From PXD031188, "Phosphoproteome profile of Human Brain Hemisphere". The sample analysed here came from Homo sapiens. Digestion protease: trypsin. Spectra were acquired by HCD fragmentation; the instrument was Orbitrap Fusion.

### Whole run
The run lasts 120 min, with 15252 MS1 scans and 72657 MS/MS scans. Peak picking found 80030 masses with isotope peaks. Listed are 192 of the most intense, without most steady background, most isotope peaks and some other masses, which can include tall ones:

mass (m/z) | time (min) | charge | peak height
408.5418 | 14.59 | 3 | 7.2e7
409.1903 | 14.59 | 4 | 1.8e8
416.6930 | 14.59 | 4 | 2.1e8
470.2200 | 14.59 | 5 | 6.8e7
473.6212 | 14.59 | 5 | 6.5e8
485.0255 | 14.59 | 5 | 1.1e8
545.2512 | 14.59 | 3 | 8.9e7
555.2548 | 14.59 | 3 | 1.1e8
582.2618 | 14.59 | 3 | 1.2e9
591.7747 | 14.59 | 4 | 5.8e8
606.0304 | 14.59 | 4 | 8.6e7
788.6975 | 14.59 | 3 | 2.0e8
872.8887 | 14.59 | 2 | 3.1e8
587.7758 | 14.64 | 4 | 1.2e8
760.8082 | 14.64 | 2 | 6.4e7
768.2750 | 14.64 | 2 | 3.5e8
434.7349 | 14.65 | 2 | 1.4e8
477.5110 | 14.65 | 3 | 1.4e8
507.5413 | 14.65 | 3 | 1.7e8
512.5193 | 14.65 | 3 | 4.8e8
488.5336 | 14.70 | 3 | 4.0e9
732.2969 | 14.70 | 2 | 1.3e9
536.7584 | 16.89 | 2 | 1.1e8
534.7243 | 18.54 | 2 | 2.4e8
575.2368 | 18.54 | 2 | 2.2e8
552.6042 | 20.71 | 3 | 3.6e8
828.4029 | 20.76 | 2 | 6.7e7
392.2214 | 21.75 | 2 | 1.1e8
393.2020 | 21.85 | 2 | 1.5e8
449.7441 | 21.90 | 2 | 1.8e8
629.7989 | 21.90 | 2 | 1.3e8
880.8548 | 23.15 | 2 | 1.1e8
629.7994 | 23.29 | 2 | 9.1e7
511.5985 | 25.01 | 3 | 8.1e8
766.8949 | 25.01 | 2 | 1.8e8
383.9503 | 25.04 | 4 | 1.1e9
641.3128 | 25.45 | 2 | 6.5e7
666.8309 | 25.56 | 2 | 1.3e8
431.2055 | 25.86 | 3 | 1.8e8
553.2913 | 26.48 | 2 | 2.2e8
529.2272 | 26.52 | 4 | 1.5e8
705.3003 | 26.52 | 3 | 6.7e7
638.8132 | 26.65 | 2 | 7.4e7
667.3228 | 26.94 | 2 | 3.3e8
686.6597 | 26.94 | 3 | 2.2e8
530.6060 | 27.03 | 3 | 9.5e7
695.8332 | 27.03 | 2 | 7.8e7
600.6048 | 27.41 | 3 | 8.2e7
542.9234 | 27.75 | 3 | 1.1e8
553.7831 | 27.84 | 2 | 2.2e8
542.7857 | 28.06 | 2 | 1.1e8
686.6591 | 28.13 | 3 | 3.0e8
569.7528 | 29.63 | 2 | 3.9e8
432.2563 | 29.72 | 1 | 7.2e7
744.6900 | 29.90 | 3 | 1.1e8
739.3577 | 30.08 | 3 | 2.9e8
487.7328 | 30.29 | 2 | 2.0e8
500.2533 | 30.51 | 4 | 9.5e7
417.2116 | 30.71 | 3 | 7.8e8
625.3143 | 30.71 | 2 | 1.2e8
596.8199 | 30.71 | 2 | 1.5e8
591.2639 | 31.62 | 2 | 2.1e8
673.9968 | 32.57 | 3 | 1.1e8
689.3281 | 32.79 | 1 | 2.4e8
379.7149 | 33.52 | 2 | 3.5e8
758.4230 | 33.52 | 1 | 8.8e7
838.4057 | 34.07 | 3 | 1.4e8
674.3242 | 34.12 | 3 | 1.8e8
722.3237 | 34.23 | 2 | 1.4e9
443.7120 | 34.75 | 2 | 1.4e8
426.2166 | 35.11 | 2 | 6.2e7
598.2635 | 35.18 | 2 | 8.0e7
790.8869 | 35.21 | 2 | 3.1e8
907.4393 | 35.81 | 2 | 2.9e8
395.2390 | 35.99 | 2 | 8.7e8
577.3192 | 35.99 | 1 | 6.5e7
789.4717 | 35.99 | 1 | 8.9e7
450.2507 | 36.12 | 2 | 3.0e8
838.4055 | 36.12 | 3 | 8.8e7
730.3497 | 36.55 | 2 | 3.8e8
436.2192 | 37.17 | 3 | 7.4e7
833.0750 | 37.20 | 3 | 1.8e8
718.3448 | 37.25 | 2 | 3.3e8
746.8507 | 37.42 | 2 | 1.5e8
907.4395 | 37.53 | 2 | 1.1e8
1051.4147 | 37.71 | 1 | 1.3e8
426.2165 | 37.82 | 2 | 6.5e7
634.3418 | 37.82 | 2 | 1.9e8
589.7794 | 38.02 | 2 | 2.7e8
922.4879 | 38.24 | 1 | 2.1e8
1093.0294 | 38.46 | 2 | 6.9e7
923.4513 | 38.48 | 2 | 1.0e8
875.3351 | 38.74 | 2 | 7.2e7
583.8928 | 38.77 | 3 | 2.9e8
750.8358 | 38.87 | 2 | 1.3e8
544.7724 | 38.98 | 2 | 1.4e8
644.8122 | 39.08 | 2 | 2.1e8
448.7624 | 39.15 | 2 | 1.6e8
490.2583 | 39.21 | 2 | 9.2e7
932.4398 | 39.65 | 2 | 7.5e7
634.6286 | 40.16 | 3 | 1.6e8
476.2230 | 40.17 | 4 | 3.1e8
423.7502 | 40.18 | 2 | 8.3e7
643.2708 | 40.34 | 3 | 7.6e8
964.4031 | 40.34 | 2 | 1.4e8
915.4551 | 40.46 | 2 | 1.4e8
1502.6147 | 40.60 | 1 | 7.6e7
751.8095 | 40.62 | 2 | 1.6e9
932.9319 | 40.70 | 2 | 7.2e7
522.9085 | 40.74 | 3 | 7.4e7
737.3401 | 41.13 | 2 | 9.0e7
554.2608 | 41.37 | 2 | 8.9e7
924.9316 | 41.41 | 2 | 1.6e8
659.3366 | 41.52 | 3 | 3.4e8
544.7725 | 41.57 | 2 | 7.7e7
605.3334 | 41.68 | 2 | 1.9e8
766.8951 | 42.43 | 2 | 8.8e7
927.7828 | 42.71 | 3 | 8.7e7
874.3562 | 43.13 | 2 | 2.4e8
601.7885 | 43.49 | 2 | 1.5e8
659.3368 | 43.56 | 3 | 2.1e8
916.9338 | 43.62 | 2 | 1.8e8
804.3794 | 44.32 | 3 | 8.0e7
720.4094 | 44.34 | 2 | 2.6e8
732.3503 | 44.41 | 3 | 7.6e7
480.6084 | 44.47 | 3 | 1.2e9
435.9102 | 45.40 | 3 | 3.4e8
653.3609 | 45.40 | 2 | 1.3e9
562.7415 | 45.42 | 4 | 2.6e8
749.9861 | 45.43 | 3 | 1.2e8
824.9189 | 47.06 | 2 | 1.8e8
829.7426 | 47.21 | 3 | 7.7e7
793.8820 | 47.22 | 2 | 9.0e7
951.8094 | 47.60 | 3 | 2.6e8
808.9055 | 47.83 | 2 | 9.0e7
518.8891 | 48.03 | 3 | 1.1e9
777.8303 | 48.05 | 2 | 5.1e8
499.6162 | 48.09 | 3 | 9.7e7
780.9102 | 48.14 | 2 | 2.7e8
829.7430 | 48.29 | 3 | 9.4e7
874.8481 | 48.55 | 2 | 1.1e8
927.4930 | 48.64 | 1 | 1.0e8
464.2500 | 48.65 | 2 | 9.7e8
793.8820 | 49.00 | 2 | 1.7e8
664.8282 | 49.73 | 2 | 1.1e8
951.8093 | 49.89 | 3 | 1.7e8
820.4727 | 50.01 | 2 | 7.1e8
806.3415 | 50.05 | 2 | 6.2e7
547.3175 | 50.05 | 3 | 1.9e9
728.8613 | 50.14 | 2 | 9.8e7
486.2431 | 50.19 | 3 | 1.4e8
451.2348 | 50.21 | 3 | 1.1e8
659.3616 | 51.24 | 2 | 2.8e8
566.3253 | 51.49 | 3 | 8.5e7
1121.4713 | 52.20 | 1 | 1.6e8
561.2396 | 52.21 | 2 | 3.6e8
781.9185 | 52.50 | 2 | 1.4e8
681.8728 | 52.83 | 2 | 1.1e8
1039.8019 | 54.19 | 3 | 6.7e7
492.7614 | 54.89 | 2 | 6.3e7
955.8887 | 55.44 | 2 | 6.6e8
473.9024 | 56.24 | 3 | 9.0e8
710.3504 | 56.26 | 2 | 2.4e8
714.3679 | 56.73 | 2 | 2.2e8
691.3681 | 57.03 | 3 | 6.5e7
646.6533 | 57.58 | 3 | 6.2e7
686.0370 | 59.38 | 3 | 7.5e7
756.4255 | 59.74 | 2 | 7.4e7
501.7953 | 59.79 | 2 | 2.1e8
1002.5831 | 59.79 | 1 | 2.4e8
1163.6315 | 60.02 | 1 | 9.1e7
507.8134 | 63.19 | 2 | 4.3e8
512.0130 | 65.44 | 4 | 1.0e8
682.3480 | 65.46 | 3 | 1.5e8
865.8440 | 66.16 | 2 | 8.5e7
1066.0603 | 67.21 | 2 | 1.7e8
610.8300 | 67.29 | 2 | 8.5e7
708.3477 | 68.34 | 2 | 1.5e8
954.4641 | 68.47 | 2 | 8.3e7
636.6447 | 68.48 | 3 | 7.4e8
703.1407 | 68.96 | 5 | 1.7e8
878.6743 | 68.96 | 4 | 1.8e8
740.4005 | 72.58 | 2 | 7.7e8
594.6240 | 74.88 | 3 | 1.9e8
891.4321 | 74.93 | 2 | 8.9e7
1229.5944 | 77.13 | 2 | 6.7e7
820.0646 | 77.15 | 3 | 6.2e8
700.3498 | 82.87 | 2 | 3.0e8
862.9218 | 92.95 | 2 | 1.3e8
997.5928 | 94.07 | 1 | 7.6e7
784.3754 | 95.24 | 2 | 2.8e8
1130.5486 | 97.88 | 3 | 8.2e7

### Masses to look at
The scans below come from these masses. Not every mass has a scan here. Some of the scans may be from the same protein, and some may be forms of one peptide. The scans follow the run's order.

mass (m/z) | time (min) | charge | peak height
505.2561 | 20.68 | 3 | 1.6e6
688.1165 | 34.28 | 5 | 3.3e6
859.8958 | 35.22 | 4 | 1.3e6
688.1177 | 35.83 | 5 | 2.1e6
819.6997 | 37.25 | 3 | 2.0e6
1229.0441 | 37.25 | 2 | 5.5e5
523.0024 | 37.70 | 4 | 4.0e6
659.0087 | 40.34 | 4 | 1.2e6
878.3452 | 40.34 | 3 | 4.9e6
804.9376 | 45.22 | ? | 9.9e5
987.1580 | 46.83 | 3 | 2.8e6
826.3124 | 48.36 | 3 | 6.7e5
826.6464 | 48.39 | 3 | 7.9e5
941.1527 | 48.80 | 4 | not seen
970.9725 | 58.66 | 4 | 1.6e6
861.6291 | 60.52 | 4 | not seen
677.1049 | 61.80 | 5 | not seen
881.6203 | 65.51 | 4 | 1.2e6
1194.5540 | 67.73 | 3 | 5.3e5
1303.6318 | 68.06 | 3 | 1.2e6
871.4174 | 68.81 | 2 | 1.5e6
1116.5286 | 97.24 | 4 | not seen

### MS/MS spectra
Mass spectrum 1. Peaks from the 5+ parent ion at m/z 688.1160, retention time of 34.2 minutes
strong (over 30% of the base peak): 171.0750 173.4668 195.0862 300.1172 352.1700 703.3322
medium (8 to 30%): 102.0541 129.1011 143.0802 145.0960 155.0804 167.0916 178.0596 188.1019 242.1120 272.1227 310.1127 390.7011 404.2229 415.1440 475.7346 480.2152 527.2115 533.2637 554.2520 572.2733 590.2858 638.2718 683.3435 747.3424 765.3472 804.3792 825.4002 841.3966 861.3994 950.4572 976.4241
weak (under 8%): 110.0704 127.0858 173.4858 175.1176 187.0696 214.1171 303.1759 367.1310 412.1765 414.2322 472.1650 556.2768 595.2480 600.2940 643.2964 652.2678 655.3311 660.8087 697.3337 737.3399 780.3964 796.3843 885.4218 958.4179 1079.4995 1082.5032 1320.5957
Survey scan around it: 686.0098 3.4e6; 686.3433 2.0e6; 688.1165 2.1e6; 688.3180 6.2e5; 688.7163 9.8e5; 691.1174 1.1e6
Assignment: unidentified

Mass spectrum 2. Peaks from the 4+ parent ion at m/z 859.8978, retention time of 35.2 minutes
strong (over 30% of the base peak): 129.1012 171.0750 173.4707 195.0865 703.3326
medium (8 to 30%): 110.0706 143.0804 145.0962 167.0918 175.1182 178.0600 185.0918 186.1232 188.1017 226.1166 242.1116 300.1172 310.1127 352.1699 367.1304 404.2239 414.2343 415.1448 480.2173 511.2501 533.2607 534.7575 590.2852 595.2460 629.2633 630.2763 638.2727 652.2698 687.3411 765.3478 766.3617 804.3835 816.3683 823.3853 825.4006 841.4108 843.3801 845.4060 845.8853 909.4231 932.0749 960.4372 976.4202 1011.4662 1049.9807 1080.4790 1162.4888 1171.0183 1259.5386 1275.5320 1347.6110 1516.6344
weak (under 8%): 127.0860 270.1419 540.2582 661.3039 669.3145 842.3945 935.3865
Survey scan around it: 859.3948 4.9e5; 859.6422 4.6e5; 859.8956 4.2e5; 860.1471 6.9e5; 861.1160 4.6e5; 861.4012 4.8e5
Assignment: unidentified

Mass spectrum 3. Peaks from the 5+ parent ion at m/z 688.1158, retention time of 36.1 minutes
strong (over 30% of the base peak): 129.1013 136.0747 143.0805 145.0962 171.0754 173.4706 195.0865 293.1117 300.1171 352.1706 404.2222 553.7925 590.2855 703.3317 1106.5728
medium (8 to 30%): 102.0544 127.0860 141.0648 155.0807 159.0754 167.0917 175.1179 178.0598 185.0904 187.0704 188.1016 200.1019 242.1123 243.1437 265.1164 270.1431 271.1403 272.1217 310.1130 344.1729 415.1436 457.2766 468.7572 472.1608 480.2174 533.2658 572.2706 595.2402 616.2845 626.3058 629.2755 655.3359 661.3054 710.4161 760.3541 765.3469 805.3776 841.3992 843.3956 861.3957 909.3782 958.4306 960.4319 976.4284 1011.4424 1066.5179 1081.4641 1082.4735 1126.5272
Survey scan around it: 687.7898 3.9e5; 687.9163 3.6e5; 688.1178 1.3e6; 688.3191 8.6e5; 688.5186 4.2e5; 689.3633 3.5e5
Assignment: unidentified

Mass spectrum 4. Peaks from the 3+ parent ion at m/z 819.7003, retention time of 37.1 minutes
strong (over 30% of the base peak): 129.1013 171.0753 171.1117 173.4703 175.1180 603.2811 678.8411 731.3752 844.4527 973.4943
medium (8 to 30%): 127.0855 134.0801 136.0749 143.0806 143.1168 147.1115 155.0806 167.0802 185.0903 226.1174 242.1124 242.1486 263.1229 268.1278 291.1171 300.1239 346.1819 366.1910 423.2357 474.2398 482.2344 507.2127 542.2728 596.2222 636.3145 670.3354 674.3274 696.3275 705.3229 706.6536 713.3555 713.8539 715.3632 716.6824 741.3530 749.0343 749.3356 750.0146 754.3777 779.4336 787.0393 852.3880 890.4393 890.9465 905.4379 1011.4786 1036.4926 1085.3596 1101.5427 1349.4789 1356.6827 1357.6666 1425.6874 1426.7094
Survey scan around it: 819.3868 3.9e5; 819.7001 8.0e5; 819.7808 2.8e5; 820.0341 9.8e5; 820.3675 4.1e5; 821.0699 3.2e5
Assignment: LGAGGGS[+79.9663]PEKS[+79.9663]PSAQELKEQGNR [very high, 99%]
Identified fragments:
a2	143.12
b2	171.11
y1	175.12
b3	242.15
y3	346.18
y6^2	366.19
y4	474.24
b7-98	482.23
y9-18^2	542.27
y5	603.28
y12-17^2	670.34
y12^2	678.84
y6	731.38
prec-98^3	787.04
y7	844.45
y16-98^2	890.44
y16-98^2+i	890.95
y8	973.49
y12	1356.68
y13-98	1425.69

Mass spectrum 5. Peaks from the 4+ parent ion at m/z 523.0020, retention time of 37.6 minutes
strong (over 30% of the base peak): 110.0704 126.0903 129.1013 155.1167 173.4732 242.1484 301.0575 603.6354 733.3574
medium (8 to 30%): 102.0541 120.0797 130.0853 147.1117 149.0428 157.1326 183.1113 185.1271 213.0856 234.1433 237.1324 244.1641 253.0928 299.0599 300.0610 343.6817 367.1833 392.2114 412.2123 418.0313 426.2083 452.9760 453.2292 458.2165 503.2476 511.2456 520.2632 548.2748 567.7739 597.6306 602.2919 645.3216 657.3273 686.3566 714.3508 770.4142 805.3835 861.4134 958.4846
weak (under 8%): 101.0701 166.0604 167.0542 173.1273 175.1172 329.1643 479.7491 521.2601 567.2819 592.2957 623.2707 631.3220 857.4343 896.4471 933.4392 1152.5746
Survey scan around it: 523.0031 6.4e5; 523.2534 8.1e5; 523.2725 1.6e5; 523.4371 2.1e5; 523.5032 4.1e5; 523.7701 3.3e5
Assignment: S[+79.9663]LPDRTPFHTSLHQGTSK [moderate, 65%] / SLPDRT[+79.9663]PFHTSLHQGTSK [very low, 35%]
Identified fragments under the best match:
Q immonium	101.07
H immonium	110.07
F immonium	120.08
y1-18	129.10
y1-17	130.09
y1	147.11
b2-98	183.11
y2	234.14
a2	253.09
y6^2	329.16
y4	392.21
y16^4	452.98
y16^4+i	453.23
y9^2	479.75
y5-17	503.25
y5	520.26
y10^2	548.27
int(PDRTP)	567.28
b10-98^2	567.77
y16^3	603.64
y6	657.33
int(PDRTPF)	714.35
y7	770.41
y8	857.43
b8-98	896.45
y9	958.48

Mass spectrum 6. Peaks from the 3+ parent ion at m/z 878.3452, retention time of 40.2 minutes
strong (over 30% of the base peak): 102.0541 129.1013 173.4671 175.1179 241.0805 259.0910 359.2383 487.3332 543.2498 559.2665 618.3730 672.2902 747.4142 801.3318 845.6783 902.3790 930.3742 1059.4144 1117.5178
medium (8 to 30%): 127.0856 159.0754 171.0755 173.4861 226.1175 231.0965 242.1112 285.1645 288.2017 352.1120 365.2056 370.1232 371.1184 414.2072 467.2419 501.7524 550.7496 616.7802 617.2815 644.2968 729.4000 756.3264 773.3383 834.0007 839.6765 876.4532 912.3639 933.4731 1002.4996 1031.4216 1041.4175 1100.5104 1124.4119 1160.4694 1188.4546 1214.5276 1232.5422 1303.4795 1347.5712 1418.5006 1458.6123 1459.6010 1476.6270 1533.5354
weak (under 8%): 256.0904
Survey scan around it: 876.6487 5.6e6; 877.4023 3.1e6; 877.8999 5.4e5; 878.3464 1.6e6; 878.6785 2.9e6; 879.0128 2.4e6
Assignment: RGAEEEEEEEDDDS[+79.9663]GEEMKALR [very high, 99%]
Identified fragments:
E immonium	102.05
y1	175.12
int(EE-28)	231.10
int(EE-18)	241.08
int(EE)	259.09
b3	285.16
y2	288.20
y3	359.24
y6-18^2	365.21
b4	414.21
y8^2	467.24
y4	487.33
y9-98^2	501.75
b5	543.25
y10-98^2	559.27
y11-98^2	616.78
y11-98^2+i	617.28
y5	618.37
a6	644.30
b6	672.29
y6-18	729.40
y6	747.41
a7	773.34
b7	801.33
prec-98^3	845.68
y7	876.45
a8	902.38
b8-18	912.36
b8	930.37
y8	933.47
y9-98	1002.50
a9	1031.42
b9	1059.41
y10-98	1117.52
b20-98^2	1124.41
a10	1160.47
b10	1188.45
y11-98	1232.54
b11	1303.48
y12-98	1347.57
b12	1418.50
y13-98	1476.63
b13	1533.54

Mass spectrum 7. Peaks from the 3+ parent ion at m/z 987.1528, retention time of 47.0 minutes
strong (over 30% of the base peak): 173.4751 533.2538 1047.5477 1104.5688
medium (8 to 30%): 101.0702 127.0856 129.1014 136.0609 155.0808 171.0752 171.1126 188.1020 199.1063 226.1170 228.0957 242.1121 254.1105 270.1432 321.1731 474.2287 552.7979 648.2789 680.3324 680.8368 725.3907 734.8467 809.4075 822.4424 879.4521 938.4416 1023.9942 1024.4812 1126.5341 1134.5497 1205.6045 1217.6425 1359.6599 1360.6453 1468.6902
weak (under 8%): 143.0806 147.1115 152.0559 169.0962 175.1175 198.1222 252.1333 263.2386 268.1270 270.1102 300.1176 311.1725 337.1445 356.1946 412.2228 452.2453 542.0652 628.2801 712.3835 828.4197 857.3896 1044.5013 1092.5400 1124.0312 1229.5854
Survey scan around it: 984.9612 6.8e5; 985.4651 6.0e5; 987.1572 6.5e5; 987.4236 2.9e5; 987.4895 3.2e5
Assignment: TPALS[+79.9663]PQRPLTTQQPQSGTLKDPDSSK as its M+1 isotope [low, 45%] / TPALSPQRPLT[+79.9663]TQQPQ[+0.9840]SGTLKDPDSSK [very low, 10%] / TPALSPQRPLT[+79.9663]TQ[+0.9840]QPQSGTLKDPDSSK [very low, 10%] / TPALSPQ[+0.9840]RPLT[+79.9663]TQQPQSGTLKDPDSSK [very low, 10%] / something else [very low, 25%]
Identified fragments under the best match:
Q immonium	101.07
y1-18	129.10
y1	147.11
a2	171.11
b2	199.11
b3-18	252.13
b3	270.14
int(PDS)	300.12
y3	321.17
b5-98	452.25
y5	533.25
y6	648.28
y13^2	680.33
y13^2+i	680.84
y20^2	1092.54
y11	1134.55
y13	1359.66

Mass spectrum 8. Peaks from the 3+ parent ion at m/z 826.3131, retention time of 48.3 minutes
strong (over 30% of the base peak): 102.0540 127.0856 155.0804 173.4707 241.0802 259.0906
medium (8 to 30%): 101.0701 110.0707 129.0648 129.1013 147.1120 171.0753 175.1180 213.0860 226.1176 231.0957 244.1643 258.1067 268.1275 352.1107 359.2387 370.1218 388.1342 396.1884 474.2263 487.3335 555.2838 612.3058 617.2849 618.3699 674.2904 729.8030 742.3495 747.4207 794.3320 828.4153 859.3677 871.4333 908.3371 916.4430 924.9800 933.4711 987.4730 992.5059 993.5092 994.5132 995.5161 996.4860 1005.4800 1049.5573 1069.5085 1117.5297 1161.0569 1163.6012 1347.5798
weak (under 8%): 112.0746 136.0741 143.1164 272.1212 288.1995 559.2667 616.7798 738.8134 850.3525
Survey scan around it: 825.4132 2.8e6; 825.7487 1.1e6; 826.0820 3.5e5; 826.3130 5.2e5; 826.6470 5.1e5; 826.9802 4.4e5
Against scan 6, this peptide measures about 156.10 Da lighter. Shared peaks include that scan's y1, y2, y3, y4, y5, y6 and y8. Shifted by that mass: that scan's b3 to 129.06 (b2 here), b4 to 258.11 (b3 here).
Assignment: GAEEEEEEEDDDS[+79.9663]GEEMKALR [very high, 99%]
Identified fragments:
a2	101.07
E immonium	102.05
b2	129.06
y1	175.12
b3	258.11
y2	288.20
y3	359.24
int(EEE-18)	370.12
int(EEE)	388.13
y4	487.33
y10-98^2	559.27
y11-98^2	616.78
y11-98^2+i	617.28
y5	618.37
y12-98^2	674.29
y13-98^2	738.81
y6	747.42
y15-17^2	908.34
y8-17	916.44
y8	933.47
y10-98	1117.53
y12-98	1347.58

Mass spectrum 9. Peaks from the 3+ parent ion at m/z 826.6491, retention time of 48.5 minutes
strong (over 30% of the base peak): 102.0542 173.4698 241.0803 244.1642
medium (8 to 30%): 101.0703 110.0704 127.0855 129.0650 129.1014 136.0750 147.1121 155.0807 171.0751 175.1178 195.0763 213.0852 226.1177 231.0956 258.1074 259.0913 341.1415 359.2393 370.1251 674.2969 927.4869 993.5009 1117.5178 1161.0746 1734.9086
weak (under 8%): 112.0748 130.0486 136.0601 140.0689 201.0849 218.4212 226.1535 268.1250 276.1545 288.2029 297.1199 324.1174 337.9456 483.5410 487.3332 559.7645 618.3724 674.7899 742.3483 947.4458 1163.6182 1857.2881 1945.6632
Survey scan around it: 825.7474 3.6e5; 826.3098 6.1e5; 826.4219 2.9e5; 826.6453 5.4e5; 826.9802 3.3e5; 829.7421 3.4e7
Assignment: GAEEEEEEEDDDS[+79.9663]GEEMKALR as its M+1 isotope [high, 90%]
Identified fragments:
a2	101.07
E immonium	102.05
b2	129.07
y1	175.12
b3	258.11
y2	288.20
y3	359.24
y4	487.33
y5	618.37
y12-98^2	674.30
y10-98	1117.52

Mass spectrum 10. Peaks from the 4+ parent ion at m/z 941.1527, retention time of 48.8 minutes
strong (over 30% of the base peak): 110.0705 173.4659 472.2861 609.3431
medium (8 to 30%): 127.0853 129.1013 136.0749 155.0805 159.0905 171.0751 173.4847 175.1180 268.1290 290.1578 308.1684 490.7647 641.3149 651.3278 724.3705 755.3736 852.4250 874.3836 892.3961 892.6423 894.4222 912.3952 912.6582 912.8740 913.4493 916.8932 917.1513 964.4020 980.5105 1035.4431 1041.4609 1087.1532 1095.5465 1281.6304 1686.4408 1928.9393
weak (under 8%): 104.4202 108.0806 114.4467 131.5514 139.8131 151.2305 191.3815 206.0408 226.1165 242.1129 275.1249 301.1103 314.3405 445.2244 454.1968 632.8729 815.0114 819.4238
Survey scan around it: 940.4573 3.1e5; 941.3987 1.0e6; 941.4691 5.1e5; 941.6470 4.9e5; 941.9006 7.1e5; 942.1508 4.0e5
Assignment: IGHHSTS[+79.9663]DDSSAYRS[+79.9663]VDEVNYWDKQDHPISR [very low, 5%] / IGHHSTS[+79.9663]DDSS[+79.9663]AYRSVDEVNYWDKQDHPISR [very low, 5%] / IGHHSTS[+79.9663]DDS[+79.9663]SAYRSVDEVNYWDKQDHPISR [very low, 5%] / IGHHS[+79.9663]TS[+79.9663]DDSSAYRSVDEVNYWDKQDHPISR [very low, 5%] / something else [moderate, 80%]
Identified fragments under the best match:
H immonium	110.07
Y immonium	136.07
W immonium	159.09
y1	175.12
b3-18	290.16
b3	308.17
b4	445.22
y4	472.29
y8^2	490.76
y5	609.34
y10^2	641.31
y6	724.37
y7	852.43
y30^4	912.87
y8	980.51
y9	1095.55
y10	1281.63

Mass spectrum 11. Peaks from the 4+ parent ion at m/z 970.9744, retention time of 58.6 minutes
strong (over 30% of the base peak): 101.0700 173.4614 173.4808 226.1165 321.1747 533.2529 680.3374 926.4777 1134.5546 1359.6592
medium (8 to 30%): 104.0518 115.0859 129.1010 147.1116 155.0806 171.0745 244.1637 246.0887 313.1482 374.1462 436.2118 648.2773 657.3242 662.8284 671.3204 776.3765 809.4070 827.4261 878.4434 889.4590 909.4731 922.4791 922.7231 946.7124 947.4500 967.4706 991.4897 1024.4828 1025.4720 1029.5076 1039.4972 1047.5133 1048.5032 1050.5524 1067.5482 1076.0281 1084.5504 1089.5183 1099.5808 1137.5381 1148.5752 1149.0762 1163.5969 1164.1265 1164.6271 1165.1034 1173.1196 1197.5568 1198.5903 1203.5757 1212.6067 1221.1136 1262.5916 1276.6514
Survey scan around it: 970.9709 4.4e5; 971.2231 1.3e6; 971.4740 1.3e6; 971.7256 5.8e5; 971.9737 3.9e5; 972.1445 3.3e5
Assignment: MNQLLSRT[+79.9663]PALS[+79.9663]PQRPLTTQQPQSGTLKDPDSSK [low, 50%] / MNQLLS[+79.9663]RTPALS[+79.9663]PQRPLTTQQPQSGTLKDPDSSK [very low, 30%] / something else [very low, 20%]
Identified fragments under the best match:
Q immonium	101.07
M immonium	104.05
y1-18	129.10
y1	147.11
int(PQ)	226.12
b2	246.09
int(PQS)	313.15
y3	321.17
b3	374.15
y5	533.25
y6	648.28
y13-18^2	671.32
y13^2	680.34
y7	776.38
b15-98^2	878.44
y8	889.46
b8-98	926.48
y10-18	1029.51
y10	1047.51
b19-98^2	1084.55
y11	1134.55
b20-98^2	1148.58
b20-98^2+i	1149.08
b20^2	1197.56
y32^3	1212.61
y12	1262.59
y13	1359.66

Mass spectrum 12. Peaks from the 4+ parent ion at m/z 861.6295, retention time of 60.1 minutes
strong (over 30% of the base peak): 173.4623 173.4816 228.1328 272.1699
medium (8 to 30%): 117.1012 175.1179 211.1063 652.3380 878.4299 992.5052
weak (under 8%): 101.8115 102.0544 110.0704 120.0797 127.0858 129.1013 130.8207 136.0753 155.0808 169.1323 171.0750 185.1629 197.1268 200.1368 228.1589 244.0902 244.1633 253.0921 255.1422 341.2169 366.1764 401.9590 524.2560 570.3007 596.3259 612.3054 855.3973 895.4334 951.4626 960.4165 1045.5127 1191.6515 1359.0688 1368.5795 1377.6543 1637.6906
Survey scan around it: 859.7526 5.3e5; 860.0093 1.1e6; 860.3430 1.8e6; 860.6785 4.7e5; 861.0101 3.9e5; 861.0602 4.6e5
Assignment: VQIPVS[+79.9663]RPDPEPVSDNEEDSYDEEIHDPR [very low, 20%] / VQIPVSRPDPEPVS[+79.9663]DNEEDSYDEEIHDPR [very low, 20%] / VQIPVSRPDPEPVSDNEEDS[+79.9663]YDEEIHDPR [very low, 15%] / VQIPVSRPDPEPVSDNEEDSY[+79.9663]DEEIHDPR [very low, 5%] / something else [low, 40%]
Identified fragments under the best match:
E immonium	102.05
H immonium	110.07
Y immonium	136.08
int(PV-28)	169.13
y1	175.12
int(PV)	197.13
a2	200.14
b2-17	211.11
b2	228.13
int(NE)	244.09
int(HD)	253.09
y2-17	255.14
y2	272.17
b3	341.22
int(IHD)	366.18
y4	524.26
b12-18	1377.65

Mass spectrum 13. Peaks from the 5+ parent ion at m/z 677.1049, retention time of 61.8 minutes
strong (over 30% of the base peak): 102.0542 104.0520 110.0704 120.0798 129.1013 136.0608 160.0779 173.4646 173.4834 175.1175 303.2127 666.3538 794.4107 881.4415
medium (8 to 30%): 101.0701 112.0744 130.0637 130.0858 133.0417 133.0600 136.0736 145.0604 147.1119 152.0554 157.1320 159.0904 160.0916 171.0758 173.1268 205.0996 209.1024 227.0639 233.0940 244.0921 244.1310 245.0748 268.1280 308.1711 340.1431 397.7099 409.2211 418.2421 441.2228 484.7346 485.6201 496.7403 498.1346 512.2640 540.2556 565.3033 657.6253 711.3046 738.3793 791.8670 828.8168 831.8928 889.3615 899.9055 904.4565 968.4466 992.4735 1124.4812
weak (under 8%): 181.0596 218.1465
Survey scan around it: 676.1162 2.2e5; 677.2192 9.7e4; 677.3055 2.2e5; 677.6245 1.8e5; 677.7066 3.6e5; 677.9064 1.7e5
Assignment: MTVAHMWFDNQIHEADTTEDQSGATFDKR [high, 90%]
Identified fragments:
Q immonium	101.07
E immonium	102.05
M immonium	104.05
H immonium	110.07
F immonium	120.08
int(SG)	145.06
W immonium	159.09
y1	175.12
a2	205.10
int(AH)	209.10
int(ED-18)	227.06
b2	233.09
int(DQ)	244.09
int(ED)	245.07
y2	303.21
int(VAH)	308.17
int(AHM)	340.14
y7^2	397.71
y3	418.24
y8^2	441.22
y9-17^2	496.74
a5	512.26
b5	540.26
y4	565.30
y5	666.35
y7	794.41
y8	881.44
y9-17	992.47

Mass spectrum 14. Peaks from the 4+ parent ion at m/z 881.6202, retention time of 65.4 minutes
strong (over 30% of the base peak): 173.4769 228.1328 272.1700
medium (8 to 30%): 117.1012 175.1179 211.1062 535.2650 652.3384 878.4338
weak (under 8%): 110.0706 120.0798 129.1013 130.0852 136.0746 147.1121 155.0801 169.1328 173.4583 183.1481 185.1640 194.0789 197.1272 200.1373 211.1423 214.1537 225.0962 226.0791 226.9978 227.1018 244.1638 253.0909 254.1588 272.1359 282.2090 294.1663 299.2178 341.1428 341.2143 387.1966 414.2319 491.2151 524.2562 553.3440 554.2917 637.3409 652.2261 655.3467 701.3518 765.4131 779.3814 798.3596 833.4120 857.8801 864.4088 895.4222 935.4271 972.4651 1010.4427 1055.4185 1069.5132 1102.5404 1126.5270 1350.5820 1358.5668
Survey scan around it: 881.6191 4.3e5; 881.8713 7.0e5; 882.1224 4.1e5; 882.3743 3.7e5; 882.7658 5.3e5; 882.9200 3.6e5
Assignment: VQIPVS[+79.9663]RPDPEPVS[+79.9663]DNEEDSYDEEIHDPR [very low, 30%] / VQIPVS[+79.9663]RPDPEPVSDNEEDS[+79.9663]YDEEIHDPR [very low, 30%] / VQIPVSRPDPEPVS[+79.9663]DNEEDS[+79.9663]YDEEIHDPR [very low, 15%] / VQIPVSRPDPEPVS[+79.9663]DNEEDSY[+79.9663]DEEIHDPR [very low, 5%] / something else [very low, 20%]
Identified fragments under the best match:
H immonium	110.07
Y immonium	136.07
int(PV-28)	169.13
y1	175.12
int(IP-28)	183.15
int(PV)	197.13
a2	200.14
b2-17	211.11
int(IP)	211.14
int(HD-28)	225.10
int(PE)	227.10
b2	228.13
int(HD)	253.09
y2-18	254.16
y2	272.17
b3	341.21
y3	387.20
y4	524.26
y5	637.34
y7	895.42
y8	1010.44

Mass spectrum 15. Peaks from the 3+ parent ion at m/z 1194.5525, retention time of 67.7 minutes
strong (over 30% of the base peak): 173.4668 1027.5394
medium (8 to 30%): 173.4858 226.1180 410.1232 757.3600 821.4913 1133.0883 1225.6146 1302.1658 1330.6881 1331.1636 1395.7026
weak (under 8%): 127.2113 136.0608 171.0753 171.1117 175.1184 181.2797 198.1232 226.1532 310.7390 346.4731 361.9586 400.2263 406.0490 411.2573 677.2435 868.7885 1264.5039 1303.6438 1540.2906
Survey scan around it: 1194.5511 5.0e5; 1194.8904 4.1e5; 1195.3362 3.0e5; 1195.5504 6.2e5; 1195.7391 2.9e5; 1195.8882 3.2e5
Assignment: [-17.0265]-QNS[+79.9663]DPTSEGPGPSPNPPAWVRPDNEAPPKVPQR [low, 50%] / [-17.0265]-QNSDPTS[+79.9663]EGPGPSPNPPAWVRPDNEAPPKVPQR [very low, 25%] / [-17.0265]-QNSDPT[+79.9663]SEGPGPSPNPPAWVRPDNEAPPKVPQR [very low, 15%] / something else [very low, 10%]
Identified fragments under the best match:
y1	175.12
y3	400.23
b4-98	410.12
y7	821.49
y18^2	1027.54
y20^2	1133.09
y24^2	1302.17
y25^2	1330.69

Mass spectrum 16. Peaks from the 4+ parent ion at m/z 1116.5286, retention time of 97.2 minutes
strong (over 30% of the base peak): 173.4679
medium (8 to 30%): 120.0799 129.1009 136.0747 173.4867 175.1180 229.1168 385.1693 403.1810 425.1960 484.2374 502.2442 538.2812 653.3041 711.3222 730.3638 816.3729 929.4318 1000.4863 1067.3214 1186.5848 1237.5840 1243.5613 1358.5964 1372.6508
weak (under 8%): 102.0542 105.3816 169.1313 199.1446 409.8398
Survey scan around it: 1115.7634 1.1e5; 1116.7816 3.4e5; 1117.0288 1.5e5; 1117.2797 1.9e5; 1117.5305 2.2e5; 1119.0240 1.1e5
Assignment: VSDTVVEPYNATLSVHQLVENTDETYSIDNEALYDICFR [high, 90%]
Identified fragments:
E immonium	102.05
F immonium	120.08
Y immonium	136.07
y1	175.12
int(VV)	199.14
int(VE)	229.12
b4-18	385.17
b4	403.18
y3	425.20
b5-18	484.24
b5	502.24
y4	538.28
y5	653.30
b7	730.36
y6	816.37
y7	929.43
y8	1000.49
y10	1243.56
y11	1358.60
b13-17	1372.65

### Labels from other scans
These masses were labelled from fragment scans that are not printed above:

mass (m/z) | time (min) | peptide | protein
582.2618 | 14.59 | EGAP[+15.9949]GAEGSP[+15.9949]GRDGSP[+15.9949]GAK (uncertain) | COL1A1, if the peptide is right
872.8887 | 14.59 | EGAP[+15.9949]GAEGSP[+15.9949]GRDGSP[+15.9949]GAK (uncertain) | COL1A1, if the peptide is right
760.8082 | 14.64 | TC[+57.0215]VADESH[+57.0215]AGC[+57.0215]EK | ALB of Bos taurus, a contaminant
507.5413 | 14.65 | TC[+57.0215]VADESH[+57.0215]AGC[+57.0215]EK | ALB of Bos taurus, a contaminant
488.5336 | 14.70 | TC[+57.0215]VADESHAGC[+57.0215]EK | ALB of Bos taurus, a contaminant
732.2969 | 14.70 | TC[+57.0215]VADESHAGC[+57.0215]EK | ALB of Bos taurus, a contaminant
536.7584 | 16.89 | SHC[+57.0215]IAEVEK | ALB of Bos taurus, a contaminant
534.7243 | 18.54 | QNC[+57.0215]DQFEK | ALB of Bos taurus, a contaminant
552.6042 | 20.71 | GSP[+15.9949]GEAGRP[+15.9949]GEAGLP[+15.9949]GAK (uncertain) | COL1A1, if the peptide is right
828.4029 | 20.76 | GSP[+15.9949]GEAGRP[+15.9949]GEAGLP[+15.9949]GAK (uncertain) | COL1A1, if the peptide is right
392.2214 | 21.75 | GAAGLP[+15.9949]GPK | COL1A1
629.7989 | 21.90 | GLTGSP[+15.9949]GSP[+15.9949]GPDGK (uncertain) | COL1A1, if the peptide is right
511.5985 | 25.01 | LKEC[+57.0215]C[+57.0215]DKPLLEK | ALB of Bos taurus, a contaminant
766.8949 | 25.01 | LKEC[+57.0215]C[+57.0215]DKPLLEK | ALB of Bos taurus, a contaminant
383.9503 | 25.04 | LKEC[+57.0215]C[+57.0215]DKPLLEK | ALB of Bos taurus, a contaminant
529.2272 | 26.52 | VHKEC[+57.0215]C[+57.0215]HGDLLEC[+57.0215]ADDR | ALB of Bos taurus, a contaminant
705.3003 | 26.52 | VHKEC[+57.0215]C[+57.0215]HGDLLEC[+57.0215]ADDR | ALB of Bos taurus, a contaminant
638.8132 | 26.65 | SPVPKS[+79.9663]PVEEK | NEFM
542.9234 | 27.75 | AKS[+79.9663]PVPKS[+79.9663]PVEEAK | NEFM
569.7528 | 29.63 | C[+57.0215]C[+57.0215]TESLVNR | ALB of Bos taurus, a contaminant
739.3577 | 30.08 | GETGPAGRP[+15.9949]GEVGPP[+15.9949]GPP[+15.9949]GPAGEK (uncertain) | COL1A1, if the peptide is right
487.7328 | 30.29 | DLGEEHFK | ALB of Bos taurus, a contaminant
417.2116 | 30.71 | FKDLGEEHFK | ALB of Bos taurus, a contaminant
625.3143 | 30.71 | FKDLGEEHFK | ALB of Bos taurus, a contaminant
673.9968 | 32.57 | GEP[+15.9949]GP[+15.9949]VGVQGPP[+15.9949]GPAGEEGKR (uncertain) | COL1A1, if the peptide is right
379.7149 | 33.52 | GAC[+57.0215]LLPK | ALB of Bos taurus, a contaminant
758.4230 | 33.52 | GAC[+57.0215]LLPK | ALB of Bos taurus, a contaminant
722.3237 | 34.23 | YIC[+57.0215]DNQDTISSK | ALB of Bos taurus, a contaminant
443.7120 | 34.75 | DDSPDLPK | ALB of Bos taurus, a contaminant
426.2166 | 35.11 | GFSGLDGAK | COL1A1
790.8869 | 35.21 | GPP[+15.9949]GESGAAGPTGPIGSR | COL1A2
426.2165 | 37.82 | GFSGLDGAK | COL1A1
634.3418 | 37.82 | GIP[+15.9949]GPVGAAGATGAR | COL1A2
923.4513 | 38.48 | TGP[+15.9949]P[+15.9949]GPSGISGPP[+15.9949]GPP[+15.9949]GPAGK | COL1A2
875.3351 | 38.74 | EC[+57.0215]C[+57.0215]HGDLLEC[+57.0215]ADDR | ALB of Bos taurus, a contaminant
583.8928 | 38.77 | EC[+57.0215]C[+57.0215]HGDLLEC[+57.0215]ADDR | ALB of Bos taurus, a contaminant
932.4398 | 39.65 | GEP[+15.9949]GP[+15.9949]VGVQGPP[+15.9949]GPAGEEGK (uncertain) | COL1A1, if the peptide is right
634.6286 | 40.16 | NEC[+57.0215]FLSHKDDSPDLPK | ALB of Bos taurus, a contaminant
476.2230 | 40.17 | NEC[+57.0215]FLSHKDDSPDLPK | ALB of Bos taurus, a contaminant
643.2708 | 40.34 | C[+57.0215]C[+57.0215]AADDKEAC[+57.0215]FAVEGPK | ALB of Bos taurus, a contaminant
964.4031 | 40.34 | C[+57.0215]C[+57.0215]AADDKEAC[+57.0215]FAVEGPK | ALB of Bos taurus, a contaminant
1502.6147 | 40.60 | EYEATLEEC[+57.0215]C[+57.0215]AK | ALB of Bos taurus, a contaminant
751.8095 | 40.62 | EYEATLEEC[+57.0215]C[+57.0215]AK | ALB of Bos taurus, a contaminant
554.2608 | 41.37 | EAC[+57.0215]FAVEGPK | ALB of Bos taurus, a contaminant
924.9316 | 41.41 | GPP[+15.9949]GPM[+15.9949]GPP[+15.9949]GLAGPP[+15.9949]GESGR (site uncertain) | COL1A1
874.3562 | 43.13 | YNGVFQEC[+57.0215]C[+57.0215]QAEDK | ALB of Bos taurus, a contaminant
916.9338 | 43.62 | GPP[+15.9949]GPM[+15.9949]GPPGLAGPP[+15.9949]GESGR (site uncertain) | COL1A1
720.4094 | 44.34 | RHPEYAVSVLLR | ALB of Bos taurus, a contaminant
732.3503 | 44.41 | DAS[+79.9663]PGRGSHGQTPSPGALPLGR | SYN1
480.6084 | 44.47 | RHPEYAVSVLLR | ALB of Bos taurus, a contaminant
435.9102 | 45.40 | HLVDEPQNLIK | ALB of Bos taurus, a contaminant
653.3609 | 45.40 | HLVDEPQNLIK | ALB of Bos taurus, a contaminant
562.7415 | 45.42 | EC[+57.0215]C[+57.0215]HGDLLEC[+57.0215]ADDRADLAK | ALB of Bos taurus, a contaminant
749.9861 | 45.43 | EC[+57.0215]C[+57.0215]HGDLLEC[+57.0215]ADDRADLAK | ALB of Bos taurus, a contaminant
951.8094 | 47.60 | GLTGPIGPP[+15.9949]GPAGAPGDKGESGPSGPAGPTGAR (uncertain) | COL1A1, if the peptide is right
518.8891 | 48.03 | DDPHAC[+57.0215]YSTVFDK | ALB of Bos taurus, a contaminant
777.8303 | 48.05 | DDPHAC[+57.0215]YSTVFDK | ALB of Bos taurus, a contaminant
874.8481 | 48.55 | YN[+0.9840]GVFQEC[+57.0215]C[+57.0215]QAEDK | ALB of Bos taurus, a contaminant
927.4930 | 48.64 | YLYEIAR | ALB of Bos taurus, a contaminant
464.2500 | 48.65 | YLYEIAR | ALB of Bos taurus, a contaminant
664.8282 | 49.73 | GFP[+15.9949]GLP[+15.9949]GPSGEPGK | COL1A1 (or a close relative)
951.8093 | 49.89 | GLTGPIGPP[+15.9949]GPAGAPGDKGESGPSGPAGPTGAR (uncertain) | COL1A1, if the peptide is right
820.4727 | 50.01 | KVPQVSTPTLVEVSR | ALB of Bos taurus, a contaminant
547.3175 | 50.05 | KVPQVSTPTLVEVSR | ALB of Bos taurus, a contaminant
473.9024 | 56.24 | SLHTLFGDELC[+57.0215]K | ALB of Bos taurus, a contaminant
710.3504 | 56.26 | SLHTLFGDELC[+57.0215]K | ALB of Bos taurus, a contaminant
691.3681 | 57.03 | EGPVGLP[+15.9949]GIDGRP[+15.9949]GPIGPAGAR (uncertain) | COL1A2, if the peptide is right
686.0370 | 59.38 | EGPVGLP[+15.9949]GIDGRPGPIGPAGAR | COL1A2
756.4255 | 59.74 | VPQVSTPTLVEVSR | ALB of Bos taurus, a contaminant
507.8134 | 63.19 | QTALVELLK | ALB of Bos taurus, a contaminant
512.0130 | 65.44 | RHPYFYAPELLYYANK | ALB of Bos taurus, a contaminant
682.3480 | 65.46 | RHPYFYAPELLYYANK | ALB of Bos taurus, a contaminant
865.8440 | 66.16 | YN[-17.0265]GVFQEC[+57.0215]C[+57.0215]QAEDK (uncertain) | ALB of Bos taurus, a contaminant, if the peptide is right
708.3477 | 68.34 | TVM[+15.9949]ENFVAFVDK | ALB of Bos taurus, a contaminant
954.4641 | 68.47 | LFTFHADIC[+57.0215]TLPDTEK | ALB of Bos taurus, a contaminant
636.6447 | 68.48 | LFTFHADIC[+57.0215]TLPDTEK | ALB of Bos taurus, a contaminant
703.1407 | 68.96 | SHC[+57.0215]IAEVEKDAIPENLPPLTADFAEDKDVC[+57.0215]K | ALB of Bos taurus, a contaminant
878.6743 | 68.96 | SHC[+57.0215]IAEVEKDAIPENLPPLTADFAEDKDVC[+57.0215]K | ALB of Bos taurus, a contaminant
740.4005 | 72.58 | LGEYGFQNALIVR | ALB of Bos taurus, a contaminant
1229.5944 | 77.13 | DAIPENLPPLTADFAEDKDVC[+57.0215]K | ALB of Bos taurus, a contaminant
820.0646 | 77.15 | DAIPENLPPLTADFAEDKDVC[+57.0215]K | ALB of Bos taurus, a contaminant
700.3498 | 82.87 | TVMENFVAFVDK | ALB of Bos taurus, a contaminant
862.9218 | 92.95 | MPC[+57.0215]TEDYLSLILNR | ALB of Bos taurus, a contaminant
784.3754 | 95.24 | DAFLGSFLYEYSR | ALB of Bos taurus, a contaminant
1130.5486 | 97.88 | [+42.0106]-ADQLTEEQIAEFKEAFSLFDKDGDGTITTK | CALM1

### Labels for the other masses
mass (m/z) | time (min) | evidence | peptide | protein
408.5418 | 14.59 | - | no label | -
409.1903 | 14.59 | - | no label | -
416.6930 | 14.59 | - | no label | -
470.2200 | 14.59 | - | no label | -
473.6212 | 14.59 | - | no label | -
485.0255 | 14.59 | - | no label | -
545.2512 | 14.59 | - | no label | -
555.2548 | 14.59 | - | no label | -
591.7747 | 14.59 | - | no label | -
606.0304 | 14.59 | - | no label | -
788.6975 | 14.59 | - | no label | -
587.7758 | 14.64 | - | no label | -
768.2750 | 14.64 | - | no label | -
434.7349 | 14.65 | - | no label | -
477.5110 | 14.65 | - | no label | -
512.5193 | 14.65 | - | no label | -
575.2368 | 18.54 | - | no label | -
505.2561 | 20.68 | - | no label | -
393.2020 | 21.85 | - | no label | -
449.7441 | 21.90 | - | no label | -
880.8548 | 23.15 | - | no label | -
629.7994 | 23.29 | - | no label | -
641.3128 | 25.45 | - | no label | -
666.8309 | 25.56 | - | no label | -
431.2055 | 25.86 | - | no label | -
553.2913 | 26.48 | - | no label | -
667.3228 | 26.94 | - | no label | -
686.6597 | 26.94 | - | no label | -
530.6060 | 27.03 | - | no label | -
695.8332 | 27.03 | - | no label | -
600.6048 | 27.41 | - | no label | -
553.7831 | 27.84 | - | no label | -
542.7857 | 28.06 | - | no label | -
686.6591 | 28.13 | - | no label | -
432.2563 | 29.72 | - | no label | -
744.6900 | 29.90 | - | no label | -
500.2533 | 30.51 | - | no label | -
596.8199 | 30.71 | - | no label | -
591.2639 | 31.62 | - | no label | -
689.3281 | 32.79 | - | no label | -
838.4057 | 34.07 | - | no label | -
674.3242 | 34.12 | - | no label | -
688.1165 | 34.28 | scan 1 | no label | -
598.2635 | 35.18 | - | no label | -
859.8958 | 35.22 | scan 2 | no label | -
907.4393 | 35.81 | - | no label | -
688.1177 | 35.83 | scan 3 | no label | -
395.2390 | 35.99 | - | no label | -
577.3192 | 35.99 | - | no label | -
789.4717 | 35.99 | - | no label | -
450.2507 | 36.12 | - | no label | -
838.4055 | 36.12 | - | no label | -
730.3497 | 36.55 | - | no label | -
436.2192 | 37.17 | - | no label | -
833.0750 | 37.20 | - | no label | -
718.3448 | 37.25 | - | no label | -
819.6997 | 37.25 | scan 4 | LGAGGGS[+79.9663]PEKS[+79.9663]PSAQELKEQGNR | STUB1
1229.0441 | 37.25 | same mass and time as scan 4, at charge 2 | LGAGGGS[+79.9663]PEKS[+79.9663]PSAQELKEQGNR | STUB1
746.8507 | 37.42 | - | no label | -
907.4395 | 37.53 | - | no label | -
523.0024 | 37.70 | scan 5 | S[+79.9663]LPDRTPFHTSLHQGTSK (site uncertain) | DMTN
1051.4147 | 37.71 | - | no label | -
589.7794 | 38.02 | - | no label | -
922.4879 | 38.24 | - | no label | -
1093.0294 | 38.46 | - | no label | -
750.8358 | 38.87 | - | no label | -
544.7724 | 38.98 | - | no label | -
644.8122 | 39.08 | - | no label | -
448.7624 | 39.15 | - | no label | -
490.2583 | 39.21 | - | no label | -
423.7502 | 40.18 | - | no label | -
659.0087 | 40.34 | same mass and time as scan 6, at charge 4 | RGAEEEEEEEDDDS[+79.9663]GEEMKALR | DMTN
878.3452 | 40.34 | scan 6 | RGAEEEEEEEDDDS[+79.9663]GEEMKALR | DMTN
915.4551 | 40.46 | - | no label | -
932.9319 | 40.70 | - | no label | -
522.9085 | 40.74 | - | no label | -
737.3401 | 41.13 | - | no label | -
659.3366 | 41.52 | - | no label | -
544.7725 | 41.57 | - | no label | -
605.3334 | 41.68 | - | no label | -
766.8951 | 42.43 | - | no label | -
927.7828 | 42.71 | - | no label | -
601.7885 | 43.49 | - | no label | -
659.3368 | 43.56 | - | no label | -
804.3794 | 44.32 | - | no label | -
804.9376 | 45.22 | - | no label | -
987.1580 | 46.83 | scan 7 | TPALS[+79.9663]PQRPLTTQQPQSGTLKDPDSSK as its M+1 isotope (only a guess) | SYN2, if the peptide is right
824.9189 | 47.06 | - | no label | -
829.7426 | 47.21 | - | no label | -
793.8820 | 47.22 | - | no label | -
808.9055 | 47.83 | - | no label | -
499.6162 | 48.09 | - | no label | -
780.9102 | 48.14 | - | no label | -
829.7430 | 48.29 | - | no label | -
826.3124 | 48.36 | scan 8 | GAEEEEEEEDDDS[+79.9663]GEEMKALR | DMTN
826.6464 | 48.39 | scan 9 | GAEEEEEEEDDDS[+79.9663]GEEMKALR as its M+1 isotope | DMTN
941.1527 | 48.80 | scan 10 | IGHHSTS[+79.9663]DDSSAYRS[+79.9663]VDEVNYWDKQDHPISR (only a guess) | BCKDHA, if the peptide is right
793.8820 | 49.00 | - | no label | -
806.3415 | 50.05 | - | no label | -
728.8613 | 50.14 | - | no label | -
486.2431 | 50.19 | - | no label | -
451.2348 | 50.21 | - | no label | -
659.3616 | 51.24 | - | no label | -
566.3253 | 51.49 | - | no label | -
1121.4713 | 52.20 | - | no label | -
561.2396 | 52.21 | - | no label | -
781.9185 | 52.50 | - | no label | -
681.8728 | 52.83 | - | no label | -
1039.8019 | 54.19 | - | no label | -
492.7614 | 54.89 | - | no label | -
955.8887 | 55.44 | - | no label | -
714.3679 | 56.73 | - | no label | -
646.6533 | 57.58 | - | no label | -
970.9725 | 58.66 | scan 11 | MNQLLSRT[+79.9663]PALS[+79.9663]PQRPLTTQQPQSGTLKDPDSSK (only a guess) | SYN2, if the peptide is right
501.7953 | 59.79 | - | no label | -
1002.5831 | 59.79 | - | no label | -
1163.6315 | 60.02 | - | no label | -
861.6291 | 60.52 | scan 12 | VQIPVS[+79.9663]RPDPEPVSDNEEDSYDEEIHDPR (only a guess) | TJP1, if the peptide is right
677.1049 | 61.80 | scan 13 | MTVAHMWFDNQIHEADTTEDQSGATFDKR | ATP1A2
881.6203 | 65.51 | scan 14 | VQIPVS[+79.9663]RPDPEPVS[+79.9663]DNEEDSYDEEIHDPR (only a guess) | TJP1, if the peptide is right
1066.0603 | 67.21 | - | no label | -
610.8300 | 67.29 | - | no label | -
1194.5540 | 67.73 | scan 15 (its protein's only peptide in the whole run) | [-17.0265]-QNS[+79.9663]DPTSEGPGPSPNPPAWVRPDNEAPPKVPQR (site uncertain) | MINK1 (rests on one peptide)
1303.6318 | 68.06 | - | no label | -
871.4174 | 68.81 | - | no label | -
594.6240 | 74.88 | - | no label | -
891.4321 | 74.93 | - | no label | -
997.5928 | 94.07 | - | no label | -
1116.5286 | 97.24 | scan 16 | VSDTVVEPYNATLSVHQLVENTDETYSIDNEALYDICFR | TUBB2A

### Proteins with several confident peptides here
- Scans 5, 6, 8 and 9: 3 peptides of Dematin (DMTN, Q08495). These scans cover residues 213-234 and 269-286 of its 405 residues.